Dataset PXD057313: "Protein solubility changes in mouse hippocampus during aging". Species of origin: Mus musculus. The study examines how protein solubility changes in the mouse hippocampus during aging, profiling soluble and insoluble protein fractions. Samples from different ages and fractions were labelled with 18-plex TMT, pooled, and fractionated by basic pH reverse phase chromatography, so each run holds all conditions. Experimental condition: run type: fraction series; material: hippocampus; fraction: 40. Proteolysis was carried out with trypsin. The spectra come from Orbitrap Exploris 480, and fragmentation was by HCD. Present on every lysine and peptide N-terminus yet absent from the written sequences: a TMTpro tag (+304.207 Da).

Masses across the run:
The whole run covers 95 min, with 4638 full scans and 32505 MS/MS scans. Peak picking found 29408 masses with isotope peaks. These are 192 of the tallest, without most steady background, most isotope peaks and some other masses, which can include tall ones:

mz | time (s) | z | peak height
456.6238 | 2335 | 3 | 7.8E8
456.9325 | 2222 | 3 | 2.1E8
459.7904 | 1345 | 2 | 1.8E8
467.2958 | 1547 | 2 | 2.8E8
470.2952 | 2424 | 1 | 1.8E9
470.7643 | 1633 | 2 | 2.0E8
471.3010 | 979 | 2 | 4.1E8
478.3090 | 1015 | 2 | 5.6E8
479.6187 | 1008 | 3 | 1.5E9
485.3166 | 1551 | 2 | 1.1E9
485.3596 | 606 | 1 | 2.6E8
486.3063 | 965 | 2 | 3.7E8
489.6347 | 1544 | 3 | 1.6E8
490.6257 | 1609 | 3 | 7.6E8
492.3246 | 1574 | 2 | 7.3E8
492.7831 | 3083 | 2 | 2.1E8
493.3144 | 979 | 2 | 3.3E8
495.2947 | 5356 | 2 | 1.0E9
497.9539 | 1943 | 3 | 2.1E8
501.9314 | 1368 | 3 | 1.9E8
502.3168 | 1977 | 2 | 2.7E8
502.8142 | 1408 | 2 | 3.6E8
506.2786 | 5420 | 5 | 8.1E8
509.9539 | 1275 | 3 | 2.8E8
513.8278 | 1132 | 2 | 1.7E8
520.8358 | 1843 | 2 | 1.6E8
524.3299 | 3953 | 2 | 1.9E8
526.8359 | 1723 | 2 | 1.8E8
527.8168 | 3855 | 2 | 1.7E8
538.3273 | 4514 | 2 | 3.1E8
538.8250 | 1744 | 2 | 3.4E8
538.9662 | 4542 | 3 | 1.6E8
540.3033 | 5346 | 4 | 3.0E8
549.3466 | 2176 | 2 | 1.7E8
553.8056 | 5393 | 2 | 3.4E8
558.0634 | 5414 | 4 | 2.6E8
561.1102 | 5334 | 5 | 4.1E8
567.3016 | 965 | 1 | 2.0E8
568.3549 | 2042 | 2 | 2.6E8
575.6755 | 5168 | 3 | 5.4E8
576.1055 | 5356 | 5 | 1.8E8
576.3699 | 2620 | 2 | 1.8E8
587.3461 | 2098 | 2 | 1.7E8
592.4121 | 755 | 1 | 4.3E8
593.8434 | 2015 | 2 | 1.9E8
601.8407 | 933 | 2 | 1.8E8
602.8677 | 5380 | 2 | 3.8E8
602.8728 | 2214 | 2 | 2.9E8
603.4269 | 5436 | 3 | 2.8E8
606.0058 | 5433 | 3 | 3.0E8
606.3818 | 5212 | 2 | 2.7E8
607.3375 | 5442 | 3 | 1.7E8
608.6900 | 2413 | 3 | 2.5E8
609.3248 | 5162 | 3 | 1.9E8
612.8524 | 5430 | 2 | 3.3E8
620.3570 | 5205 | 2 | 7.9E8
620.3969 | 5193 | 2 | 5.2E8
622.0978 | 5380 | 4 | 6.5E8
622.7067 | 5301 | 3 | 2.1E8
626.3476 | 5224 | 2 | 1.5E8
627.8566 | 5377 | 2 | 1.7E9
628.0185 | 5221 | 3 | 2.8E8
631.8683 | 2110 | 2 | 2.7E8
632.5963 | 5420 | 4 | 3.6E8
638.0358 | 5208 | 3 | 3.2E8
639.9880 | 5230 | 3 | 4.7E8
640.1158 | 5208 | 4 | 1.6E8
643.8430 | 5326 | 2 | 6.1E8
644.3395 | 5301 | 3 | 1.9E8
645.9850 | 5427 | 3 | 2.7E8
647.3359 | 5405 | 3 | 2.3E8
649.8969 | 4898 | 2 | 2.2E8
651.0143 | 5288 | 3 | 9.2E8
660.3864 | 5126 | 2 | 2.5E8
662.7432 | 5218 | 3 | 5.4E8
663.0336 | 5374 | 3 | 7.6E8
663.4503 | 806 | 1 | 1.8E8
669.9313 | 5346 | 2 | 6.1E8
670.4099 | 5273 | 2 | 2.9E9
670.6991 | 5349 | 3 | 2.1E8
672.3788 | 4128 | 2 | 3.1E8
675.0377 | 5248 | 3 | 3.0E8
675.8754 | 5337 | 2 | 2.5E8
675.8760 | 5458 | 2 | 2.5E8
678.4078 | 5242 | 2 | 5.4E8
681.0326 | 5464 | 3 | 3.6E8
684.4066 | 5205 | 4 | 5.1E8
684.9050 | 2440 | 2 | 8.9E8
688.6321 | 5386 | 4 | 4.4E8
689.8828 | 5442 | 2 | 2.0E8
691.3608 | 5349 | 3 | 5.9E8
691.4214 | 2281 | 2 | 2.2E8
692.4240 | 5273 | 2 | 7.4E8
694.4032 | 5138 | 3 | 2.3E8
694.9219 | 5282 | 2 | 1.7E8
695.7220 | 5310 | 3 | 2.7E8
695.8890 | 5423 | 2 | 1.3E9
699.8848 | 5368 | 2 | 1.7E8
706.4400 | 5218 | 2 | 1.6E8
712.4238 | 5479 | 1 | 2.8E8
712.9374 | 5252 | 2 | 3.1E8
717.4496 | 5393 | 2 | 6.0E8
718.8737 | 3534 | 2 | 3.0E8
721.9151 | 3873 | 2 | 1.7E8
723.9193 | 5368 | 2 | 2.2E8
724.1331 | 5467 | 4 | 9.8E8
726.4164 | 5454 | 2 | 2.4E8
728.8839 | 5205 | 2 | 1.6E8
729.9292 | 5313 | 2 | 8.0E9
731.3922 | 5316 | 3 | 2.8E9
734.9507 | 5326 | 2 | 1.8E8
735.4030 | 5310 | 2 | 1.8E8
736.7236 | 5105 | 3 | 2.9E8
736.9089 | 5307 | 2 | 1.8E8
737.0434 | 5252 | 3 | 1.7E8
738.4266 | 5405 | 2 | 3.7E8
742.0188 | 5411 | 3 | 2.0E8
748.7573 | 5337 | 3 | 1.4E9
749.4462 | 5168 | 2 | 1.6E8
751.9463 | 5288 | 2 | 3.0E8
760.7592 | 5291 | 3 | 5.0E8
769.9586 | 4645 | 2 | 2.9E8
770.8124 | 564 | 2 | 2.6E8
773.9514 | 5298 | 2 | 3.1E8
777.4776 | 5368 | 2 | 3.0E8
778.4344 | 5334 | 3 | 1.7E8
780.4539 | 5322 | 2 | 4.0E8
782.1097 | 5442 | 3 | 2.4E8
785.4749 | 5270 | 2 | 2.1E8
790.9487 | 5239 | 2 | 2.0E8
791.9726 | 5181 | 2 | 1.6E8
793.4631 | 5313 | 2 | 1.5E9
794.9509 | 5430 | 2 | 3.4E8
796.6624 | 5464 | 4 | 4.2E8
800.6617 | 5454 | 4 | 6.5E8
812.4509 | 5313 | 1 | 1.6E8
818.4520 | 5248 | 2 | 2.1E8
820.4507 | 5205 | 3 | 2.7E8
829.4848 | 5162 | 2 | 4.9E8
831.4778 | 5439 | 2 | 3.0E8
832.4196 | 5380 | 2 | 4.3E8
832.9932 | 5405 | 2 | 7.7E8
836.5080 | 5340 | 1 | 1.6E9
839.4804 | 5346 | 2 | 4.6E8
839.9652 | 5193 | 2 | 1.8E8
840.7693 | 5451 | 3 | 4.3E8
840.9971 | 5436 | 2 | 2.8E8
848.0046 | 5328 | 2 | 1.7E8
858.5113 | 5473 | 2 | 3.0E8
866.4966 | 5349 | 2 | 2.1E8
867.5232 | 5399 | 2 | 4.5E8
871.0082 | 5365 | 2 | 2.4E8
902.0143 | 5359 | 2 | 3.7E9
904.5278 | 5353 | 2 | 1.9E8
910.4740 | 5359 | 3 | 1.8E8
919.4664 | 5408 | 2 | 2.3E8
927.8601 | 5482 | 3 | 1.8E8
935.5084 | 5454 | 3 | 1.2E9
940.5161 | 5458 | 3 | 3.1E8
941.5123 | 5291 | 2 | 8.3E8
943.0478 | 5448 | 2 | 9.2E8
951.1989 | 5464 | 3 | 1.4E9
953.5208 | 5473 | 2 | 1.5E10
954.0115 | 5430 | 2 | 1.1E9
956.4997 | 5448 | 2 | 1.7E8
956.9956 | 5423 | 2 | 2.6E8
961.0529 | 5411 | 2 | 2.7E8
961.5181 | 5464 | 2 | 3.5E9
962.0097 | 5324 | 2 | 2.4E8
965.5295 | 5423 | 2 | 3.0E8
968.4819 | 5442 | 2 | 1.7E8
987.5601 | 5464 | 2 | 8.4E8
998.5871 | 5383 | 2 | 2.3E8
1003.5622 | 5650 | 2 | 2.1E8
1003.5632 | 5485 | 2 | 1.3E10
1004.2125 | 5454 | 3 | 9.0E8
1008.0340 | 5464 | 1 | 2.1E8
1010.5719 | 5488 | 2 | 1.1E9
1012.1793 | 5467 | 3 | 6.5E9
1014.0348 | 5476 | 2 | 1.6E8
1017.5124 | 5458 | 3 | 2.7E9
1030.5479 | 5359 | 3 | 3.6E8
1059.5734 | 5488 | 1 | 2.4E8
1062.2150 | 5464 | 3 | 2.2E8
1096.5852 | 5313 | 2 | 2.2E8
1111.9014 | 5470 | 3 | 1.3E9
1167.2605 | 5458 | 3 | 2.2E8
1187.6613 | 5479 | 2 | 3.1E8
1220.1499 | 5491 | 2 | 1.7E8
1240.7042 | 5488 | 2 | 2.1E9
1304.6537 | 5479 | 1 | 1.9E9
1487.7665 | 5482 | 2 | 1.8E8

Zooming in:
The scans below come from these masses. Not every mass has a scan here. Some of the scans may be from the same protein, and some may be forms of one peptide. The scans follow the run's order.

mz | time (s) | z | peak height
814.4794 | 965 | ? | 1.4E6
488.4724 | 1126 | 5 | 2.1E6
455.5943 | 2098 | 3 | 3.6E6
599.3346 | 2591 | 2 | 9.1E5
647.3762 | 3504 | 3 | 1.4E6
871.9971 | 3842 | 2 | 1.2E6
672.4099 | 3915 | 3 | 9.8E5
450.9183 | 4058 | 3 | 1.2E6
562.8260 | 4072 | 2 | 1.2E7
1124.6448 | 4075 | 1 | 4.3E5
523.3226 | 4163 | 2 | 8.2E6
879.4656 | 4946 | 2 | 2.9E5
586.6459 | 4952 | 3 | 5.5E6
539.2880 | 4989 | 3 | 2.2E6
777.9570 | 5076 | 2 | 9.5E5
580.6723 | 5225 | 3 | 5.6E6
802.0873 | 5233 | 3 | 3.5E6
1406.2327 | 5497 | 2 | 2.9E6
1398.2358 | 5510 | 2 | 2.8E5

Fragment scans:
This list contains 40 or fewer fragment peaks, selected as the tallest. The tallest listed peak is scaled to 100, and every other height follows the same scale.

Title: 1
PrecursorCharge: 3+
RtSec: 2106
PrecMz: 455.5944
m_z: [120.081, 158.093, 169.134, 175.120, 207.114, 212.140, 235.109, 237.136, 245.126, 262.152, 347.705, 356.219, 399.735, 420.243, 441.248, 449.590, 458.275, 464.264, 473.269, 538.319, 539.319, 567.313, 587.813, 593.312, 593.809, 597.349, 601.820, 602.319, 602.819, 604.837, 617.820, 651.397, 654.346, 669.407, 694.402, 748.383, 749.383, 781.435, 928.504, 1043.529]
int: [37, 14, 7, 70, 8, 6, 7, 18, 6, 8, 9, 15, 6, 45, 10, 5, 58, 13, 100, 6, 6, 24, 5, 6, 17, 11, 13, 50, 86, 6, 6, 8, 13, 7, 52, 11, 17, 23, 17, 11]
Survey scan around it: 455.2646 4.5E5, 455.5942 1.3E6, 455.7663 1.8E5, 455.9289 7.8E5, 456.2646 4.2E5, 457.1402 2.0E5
Interpretation: DFSPRPVSR
Chance of being right: 99%
From: Junctional cadherin 5-associated protein (Jcad, Q5DTX6)
Assignments:
473.269	y8^2+
175.120	y1
458.275	y4
694.402	y6-NH3
420.243	b1
120.081	immonium F
567.313	b2
781.435	y7-NH3
928.504	y8-NH3
356.219	y6^2+
158.093	y1-NH3
654.346	b3
464.264	y8-H2O^2+
597.349	y5-NH3
441.248	y4-NH3
347.705	y6-NH3^2+
207.114	internal FS-CO
262.152	y2
235.109	internal FS
399.735	y7^2+
539.319	a2
245.126	y2-NH3
449.590	p-H2O^3+

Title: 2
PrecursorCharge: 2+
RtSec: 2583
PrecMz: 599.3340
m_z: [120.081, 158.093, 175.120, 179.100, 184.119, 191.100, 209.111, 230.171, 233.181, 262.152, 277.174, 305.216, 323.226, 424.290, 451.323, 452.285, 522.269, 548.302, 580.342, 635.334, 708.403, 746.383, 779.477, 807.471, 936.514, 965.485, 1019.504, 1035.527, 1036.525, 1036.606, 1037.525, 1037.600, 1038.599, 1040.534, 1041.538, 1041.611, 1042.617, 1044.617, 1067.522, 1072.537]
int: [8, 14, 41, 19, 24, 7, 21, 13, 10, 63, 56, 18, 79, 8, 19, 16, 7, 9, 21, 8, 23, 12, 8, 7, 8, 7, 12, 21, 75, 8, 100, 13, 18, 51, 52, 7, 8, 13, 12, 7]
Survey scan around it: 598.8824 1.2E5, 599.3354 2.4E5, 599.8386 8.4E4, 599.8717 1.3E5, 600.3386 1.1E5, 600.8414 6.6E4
Interpretation: FQQVESR
Chance of being right: 99%
From: BTB/POZ domain-containing protein 1 (Btbd1, P58544)
Assignments:
262.152	y2
175.120	y1
708.403	b3
580.342	b2
305.216	tag ion
452.285	b1
158.093	y1-NH3
746.383	y6
779.477	a4
936.514	b5
120.081	immonium F
424.290	a1
807.471	b4

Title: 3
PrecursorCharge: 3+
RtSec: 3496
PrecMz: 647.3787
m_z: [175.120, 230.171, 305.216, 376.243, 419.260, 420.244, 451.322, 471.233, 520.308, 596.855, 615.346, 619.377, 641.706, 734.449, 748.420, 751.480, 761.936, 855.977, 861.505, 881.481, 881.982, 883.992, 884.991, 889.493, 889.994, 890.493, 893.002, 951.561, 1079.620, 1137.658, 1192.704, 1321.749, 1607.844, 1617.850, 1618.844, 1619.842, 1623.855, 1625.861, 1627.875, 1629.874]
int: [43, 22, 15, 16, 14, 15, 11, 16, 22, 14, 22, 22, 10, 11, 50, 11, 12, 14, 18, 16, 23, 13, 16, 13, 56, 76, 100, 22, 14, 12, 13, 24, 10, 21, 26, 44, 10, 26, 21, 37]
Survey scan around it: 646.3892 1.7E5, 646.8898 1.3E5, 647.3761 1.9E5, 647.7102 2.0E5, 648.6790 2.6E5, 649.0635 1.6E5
Interpretation: NTVELQAESGKR
Chance of being right: 99%
From: Protein phosphatase 1G (Ppm1g, Q61074)
Assignments:
748.420	b4
175.120	y1
1321.749	y9
951.561	y6
619.377	b3
520.308	b2
861.505	b5
376.243	y4^2+
305.216	tag ion
419.260	b1
1079.620	y7
596.855	y8^2+
1192.704	y8
751.480	y4
734.449	y4-NH3
641.706	p-NH3^3+

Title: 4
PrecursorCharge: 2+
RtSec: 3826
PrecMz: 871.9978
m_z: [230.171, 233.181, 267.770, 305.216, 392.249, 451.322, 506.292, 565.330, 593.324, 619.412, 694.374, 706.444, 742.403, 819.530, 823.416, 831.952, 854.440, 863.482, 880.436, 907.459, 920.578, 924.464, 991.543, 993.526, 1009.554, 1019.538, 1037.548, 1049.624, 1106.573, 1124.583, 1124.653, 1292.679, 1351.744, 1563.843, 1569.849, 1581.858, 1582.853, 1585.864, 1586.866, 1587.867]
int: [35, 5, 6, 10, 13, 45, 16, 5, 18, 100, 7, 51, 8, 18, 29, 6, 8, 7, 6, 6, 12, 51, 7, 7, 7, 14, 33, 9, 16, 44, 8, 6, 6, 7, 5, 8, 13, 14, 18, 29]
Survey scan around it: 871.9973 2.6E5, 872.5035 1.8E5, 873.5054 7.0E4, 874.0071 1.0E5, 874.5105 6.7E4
Interpretation: SNSTETLSPAK
Chance of being right: 99%
From: Disintegrin and metalloproteinase domain-containing protein 22 (Adam22, Q9R1V6)
Assignments:
619.412	y3
706.444	y4
924.464	b6
451.322	y1
1124.583	b8
1037.548	b7
823.416	b5
593.324	b3
819.530	y5
1106.573	b8-H2O
506.292	b2
1019.538	b7-H2O
392.249	b1
920.578	y6
305.216	tag ion
1049.624	y7
694.374	b4
863.482	p-NH3^2+
1009.554	a7
1351.744	y10
1292.679	b10
565.330	a3

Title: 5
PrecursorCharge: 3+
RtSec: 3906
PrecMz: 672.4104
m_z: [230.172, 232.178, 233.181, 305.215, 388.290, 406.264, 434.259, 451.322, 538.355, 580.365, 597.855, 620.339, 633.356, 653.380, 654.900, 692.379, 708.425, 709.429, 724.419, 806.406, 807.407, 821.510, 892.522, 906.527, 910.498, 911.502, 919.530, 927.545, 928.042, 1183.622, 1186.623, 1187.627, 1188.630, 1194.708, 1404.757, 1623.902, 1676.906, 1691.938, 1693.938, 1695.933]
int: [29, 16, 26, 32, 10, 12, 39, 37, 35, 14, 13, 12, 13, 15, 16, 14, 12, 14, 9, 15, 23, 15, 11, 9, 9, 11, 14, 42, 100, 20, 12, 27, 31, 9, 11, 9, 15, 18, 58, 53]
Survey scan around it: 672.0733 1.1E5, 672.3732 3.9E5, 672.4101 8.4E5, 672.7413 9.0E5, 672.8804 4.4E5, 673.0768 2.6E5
Interpretation: EAQKELQEK
Chance of being right: 90%
From: U4/U6 small nuclear ribonucleoprotein Prp3 (Prpf3, Q922U1)
Assignments:
434.259	b1
451.322	y1
305.215	tag ion
821.510	y4
709.429	b7-H2O^2+
580.365	y2
597.855	b5^2+
633.356	b3
708.425	y3
406.264	a1
1194.708	b5

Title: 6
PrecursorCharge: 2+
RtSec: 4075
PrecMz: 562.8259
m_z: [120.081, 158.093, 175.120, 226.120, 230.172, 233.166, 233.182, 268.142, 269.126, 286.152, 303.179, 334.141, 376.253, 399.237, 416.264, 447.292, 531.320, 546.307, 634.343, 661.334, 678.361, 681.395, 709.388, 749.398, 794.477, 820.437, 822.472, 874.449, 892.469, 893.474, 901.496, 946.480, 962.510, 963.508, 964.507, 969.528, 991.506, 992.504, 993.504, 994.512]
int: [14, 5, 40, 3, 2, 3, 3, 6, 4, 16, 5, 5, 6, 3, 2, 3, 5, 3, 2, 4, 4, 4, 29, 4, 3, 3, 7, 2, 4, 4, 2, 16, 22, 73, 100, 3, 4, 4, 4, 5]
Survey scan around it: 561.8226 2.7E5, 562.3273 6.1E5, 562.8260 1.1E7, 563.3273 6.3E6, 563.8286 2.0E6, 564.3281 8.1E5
Interpretation: AADFIQR
Chance of being right: 95%
From: Glutamate receptor ionotropic, NMDA 2A (Grin2a, P35436)
Assignments:
175.120	y1
709.388	b4
286.152	y2-NH3
120.081	immonium F
822.472	b5
376.253	b1
158.093	y1-NH3
334.141	internal ADF
303.179	y2
749.398	y6
661.334	y5-NH3
681.395	a4
678.361	y5
546.307	y4-NH3
399.237	y3-NH3
794.477	a5
447.292	b2
416.264	y3

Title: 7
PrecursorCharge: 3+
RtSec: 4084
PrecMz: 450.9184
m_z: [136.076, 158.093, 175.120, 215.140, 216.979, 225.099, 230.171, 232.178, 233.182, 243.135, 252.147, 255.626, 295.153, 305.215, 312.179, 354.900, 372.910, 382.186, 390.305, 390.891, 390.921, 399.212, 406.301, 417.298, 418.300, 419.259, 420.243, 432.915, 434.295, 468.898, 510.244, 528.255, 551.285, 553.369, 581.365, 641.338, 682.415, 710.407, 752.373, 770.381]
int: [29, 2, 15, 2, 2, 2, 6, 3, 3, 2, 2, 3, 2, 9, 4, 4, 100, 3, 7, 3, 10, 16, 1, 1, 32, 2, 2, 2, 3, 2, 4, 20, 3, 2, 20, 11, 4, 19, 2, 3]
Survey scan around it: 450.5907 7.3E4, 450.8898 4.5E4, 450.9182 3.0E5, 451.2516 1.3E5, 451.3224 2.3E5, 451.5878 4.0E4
Interpretation: LYELESHR
Chance of being right: 99%
From: Intraflagellar transport protein 74 homolog (Ift74, Q8BKE9)
Assignments:
418.300	b1
136.076	immonium Y
528.255	y4
581.365	b2
710.407	b3
399.212	y3
175.120	y1
641.338	y5
305.215	tag ion
390.305	a1
682.415	a3
312.179	y2
510.244	y4-H2O
770.381	y6
255.626	y4-H2O^2+
382.186	y3-NH3
295.153	y2-NH3
752.373	y6-H2O
553.369	a2
225.099	internal SH
215.140	internal EL-CO
158.093	y1-NH3
243.135	internal EL

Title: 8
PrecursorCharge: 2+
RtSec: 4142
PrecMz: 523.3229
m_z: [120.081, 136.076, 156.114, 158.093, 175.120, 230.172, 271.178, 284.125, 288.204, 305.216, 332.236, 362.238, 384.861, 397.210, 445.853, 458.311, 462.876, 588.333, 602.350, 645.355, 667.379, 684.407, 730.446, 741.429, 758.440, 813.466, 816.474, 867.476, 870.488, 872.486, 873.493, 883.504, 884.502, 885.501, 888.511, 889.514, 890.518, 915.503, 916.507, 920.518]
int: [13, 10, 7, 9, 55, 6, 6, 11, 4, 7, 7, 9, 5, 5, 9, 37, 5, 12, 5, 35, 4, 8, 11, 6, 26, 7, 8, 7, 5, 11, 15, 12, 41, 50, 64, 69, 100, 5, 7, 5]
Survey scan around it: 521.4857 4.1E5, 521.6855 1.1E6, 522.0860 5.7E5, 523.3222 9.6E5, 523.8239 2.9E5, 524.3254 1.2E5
Interpretation: GPEGLLR
Chance of being right: 95%
From: C-type lectin domain family 2 member L (Clec2l, P0C7M9)
Assignments:
175.120	y1
458.311	y4
645.355	b4
758.440	b5
588.333	b3
284.125	internal PEG
730.446	a5
362.238	b1
158.093	y1-NH3
684.407	y6
305.216	tag ion
271.178	y2-NH3
397.210	internal PEGL
288.204	y2
667.379	y6-NH3

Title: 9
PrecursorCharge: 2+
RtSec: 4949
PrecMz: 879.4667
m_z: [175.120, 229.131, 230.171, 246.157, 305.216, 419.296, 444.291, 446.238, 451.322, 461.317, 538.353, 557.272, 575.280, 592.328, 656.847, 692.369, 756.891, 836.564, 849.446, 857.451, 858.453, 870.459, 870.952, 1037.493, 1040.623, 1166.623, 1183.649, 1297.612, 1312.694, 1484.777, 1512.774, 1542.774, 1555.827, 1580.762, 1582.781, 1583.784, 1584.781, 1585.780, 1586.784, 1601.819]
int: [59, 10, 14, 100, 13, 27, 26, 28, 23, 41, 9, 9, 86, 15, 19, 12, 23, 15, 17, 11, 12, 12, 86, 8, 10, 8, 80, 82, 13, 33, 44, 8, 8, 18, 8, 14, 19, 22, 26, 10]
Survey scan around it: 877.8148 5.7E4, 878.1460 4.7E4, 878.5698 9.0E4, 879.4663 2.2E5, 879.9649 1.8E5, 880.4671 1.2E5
Interpretation: RPYFTVDEAEAR
Chance of being right: 99%
From: Nectin-1 (Nectin1, Q9JKF6)
Assignments:
246.157	y2
870.952	p-NH3^2+
575.280	y5
1297.612	y11
1183.649	b7
175.120	y1
1512.774	b10
461.317	b1
1484.777	a10
446.238	y4
756.891	b10^2+
656.847	b8^2+
592.328	b7^2+
1312.694	b8
305.216	tag ion
692.369	b9^2+
870.459	p-H2O^2+
229.131	y2-NH3
557.272	y5-H2O
1166.623	b7-NH3
1037.493	y9

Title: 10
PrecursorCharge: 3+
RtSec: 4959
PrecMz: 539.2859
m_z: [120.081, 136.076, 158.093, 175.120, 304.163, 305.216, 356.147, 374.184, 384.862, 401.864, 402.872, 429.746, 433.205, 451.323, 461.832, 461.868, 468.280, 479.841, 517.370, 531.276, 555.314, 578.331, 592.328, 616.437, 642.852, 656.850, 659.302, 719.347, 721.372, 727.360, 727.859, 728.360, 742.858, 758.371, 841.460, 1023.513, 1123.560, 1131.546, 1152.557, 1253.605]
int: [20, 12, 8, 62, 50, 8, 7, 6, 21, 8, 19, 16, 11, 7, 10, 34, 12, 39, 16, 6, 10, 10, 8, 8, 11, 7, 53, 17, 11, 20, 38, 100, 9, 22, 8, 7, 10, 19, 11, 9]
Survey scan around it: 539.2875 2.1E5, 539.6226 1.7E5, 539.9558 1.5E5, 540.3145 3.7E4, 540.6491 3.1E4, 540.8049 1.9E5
Interpretation: YSFRVPEEER
Chance of being right: 99%
From: Serine/threonine-protein kinase MRCK alpha (Cdc42bpa, Q3UU96)
Assignments:
175.120	y1
659.302	y5
304.163	y2
758.371	y6
120.081	immonium F
1131.546	y9-NH3
429.746	b4^2+
136.076	immonium Y
468.280	b1
433.205	y3
721.372	b9^2+
555.314	b2
305.216	tag ion
592.328	b7^2+
841.460	b4-NH3
158.093	y1-NH3
656.850	b8^2+
356.147	internal PEE
531.276	y8^2+

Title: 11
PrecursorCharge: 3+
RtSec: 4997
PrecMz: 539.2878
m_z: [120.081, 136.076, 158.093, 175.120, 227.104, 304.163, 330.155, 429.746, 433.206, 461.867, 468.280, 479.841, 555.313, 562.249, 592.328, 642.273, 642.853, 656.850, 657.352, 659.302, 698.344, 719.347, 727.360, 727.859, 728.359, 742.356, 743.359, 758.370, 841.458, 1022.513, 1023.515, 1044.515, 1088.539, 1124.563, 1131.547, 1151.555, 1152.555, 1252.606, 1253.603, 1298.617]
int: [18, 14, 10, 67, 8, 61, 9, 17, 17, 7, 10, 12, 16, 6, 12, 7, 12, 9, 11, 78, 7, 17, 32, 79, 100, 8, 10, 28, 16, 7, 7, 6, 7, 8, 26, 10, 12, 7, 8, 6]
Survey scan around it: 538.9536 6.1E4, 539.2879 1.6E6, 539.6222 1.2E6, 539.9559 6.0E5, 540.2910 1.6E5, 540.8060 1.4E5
Same precursor as scan 10. Shared peaks include scan 10's b4^2+, b7^2+, b8^2+, y1, y2, y3, y5 and y6.
Interpretation: YSFRVPEEER
Chance of being right: 99%
From: Serine/threonine-protein kinase MRCK alpha (Cdc42bpa, Q3UU96)
Assignments:
659.302	y5
175.120	y1
304.163	y2
758.370	y6
1131.547	y9-NH3
120.081	immonium F
433.206	y3
429.746	b4^2+
841.458	b4-NH3
555.313	b2
136.076	immonium Y
592.328	b7^2+
657.352	b8^2+ iso1
158.093	y1-NH3
468.280	b1
656.850	b8^2+
330.155	y5^2+
227.104	internal PE
642.273	y5-NH3
1044.515	y8-NH3
562.249	y4

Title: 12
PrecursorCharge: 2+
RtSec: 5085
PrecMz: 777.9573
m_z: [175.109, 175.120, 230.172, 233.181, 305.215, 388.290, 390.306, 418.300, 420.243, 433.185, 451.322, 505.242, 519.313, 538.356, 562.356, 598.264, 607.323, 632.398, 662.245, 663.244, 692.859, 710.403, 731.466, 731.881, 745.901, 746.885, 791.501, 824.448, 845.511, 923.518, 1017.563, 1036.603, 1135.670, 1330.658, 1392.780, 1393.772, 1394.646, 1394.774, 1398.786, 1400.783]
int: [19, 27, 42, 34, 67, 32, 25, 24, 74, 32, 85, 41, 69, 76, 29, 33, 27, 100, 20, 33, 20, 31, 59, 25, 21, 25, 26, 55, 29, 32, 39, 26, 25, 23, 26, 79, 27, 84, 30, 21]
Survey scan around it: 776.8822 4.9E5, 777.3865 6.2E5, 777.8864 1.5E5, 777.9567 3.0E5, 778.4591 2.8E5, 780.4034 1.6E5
Interpretation: DVLVNGDSK
Chance of being right: 99%
From: Serine/threonine-protein kinase MRCK alpha (Cdc42bpa, Q3UU96)
Assignments:
632.398	b3
451.322	y1
538.356	y2
420.243	b1
519.313	b2
305.215	tag ion
731.466	b4
824.448	y5
1017.563	b7
923.518	y6
710.403	y4
845.511	b5
1036.603	y7
1135.670	y8

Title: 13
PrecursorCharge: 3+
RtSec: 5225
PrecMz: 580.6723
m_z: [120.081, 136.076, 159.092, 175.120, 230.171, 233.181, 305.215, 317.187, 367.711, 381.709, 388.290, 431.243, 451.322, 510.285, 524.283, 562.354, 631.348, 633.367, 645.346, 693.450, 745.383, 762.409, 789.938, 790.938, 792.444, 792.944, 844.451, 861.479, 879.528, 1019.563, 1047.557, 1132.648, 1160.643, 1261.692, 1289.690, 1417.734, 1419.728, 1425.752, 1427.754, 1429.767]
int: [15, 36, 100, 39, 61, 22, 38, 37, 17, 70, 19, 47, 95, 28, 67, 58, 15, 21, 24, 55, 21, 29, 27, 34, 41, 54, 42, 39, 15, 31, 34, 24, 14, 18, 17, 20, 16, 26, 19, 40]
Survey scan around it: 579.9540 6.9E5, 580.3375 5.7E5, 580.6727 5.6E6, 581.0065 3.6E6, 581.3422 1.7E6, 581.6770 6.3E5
Interpretation: RGDEVWIEK
Chance of being right: 99%
From: Complement C1q subcomponent subunit A (C1qa, P98086)
Assignments:
159.092	immonium W
451.322	y1
381.709	b4^2+
524.283	b6^2+
562.354	y2-H2O
693.450	y3
431.243	b5^2+
844.451	b5-NH3
861.479	b5
305.215	tag ion
317.187	b3^2+
1047.557	b6
1019.563	a6
762.409	b4
1132.648	a7
645.346	b8^2+
745.383	b4-NH3
633.367	b3
1261.692	y8-H2O
1289.690	b8
631.348	y8-H2O^2+
879.528	y4
1160.643	b7

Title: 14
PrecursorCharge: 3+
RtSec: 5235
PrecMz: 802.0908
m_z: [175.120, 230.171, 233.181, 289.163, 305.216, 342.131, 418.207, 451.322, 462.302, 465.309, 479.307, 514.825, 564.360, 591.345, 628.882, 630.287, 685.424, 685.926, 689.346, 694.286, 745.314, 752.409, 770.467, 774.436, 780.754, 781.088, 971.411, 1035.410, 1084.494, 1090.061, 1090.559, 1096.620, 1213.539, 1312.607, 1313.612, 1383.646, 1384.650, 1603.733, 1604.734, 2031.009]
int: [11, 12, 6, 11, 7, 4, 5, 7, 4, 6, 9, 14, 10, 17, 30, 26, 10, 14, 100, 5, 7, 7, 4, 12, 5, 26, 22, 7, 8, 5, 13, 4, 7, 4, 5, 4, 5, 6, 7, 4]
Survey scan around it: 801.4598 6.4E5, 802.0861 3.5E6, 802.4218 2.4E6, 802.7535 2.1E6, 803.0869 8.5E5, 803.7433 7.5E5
Interpretation: KGYAVELPEDM[Oxidation]EENR
Chance of being right: 90%
From: Tudor and KH domain-containing protein (Tdrkh, Q80VL1)
Assignments:
628.882	b6^2+
630.287	y5-CH4SO
971.411	y8-CH4SO
514.825	b4^2+
685.926	b7^2+ iso1
175.120	y1
289.163	y2
564.360	b5^2+
685.424	b7^2+
479.307	b3^2+
1084.494	y9-CH4SO
1604.734	y14-CH4SO iso1
305.216	tag ion
1035.410	y8
745.314	y6-CH4SO
1213.539	y10-CH4SO
1603.733	y14-CH4SO
418.207	y3
1384.650	y12-CH4SO iso1
694.286	y5
780.754	p-CH4SO^3+
1313.612	y11-CH4SO iso1
342.131	internal PED
1312.607	y11-CH4SO
1383.646	y12-CH4SO

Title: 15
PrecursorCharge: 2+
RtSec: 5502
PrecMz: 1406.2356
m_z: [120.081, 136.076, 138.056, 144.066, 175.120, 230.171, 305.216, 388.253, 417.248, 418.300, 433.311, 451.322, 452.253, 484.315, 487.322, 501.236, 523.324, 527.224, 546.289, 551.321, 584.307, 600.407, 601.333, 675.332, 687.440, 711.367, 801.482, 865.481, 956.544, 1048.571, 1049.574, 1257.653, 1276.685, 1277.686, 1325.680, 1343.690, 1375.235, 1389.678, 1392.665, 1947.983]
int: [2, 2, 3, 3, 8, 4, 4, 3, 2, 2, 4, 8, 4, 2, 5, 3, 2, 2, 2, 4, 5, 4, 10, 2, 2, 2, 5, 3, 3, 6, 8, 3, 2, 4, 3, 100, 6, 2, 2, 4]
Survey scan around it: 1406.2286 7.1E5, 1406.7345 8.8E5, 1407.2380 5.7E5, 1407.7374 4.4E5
Interpretation: M[Oxidation]VISNPAATQSDIDFLIEEIER
Chance of being right: 90%
From: Glutamate decarboxylase 1 (Gad1, P48318)
Assignments:
175.120	y1
1049.574	y8 iso1
1048.571	y8
801.482	b5-CH4SO
487.322	b2-CH4SO
551.321	b2
600.407	b3-CH4SO
305.216	tag ion
452.253	b1
865.481	b5
675.332	y5
687.440	b4-CH4SO
1276.685	y10
120.081	immonium F
546.289	y4
523.324	a2
417.248	y3

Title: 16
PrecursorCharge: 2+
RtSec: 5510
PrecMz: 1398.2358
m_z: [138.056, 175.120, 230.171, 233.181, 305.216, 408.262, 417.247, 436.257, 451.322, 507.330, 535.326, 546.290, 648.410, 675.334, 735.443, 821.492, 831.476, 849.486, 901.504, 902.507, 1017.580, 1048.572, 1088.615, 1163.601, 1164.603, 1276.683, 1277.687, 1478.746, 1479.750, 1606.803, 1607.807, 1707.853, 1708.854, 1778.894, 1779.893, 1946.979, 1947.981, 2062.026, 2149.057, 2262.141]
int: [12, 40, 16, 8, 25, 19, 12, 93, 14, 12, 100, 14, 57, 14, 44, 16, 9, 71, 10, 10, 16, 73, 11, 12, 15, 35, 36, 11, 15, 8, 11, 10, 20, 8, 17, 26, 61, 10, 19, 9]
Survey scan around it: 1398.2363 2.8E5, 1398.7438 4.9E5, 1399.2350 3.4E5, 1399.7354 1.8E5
Compared with scan 15, this peptide measures about 16.00 Da lighter. Shared peaks include that scan's y1, y3, y4, y5, y8 and y10. Moved by the same mass: that scan's b1 to 436.257, b2 to 535.326, b5 to 849.486.
Interpretation: MVISNPAATQSDIDFLIEEIER
Chance of being right: 99%
From: Glutamate decarboxylase 1 (Gad1, P48318)
Assignments:
535.326	b2
436.257	b1
1048.572	y8
849.486	b5
648.410	b3
735.443	b4
175.120	y1
1277.687	y10 iso1
1276.683	y10
1946.979	y17
305.216	tag ion
1708.854	y14 iso1
408.262	a1
1017.580	b7
821.492	a5
1164.603	y9 iso1
1479.750	y12 iso1
675.334	y5
546.290	y4
417.247	y3
1163.601	y9
507.330	a2
1478.746	y12
1088.615	b8
1607.807	y13 iso1
1707.853	y14
902.507	y7 iso1
901.504	y7
831.476	b5-H2O
1606.803	y13
1778.894	y15

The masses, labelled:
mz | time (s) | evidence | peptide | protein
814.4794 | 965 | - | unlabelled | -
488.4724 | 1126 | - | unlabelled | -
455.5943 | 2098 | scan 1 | DFSPRPVSR | Jcad
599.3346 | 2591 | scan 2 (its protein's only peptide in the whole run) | FQQVESR | Btbd1 (rests on one peptide)
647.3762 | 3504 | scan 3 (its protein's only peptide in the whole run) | NTVELQAESGKR | Ppm1g (rests on one peptide)
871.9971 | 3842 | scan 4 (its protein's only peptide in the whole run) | SNSTETLSPAK | Adam22 (rests on one peptide)
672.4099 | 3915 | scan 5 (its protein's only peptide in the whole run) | EAQKELQEK | Prpf3 (rests on one peptide)
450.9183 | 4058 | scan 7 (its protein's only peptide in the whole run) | LYELESHR | Ift74 (rests on one peptide)
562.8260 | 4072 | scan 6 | AADFIQR | Grin2a
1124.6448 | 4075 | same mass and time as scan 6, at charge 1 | AADFIQR | Grin2a
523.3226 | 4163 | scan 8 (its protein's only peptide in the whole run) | GPEGLLR | Clec2l (rests on one peptide)
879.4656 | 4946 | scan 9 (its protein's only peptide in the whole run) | RPYFTVDEAEAR | Nectin1 (rests on one peptide)
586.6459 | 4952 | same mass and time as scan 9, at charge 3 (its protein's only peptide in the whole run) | RPYFTVDEAEAR | Nectin1 (rests on one peptide)
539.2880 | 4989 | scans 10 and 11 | YSFRVPEEER | Cdc42bpa
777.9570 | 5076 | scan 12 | DVLVNGDSK | Cdc42bpa
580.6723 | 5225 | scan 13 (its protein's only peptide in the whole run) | RGDEVWIEK | C1qa (rests on one peptide)
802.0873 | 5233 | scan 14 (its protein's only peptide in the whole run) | KGYAVELPEDM[Oxidation]EENR | Tdrkh (rests on one peptide)
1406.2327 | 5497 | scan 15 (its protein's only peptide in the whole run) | M[Oxidation]VISNPAATQSDIDFLIEEIER | Gad1 (rests on one peptide)
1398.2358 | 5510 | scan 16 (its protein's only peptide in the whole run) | MVISNPAATQSDIDFLIEEIER | Gad1 (rests on one peptide)

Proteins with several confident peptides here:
- Scans 10, 11 and 12: 2 peptides of Serine/threonine-protein kinase MRCK alpha (Cdc42bpa, Q3UU96). These scans cover residues 127-135 and 1531-1540 of its 1719 residues.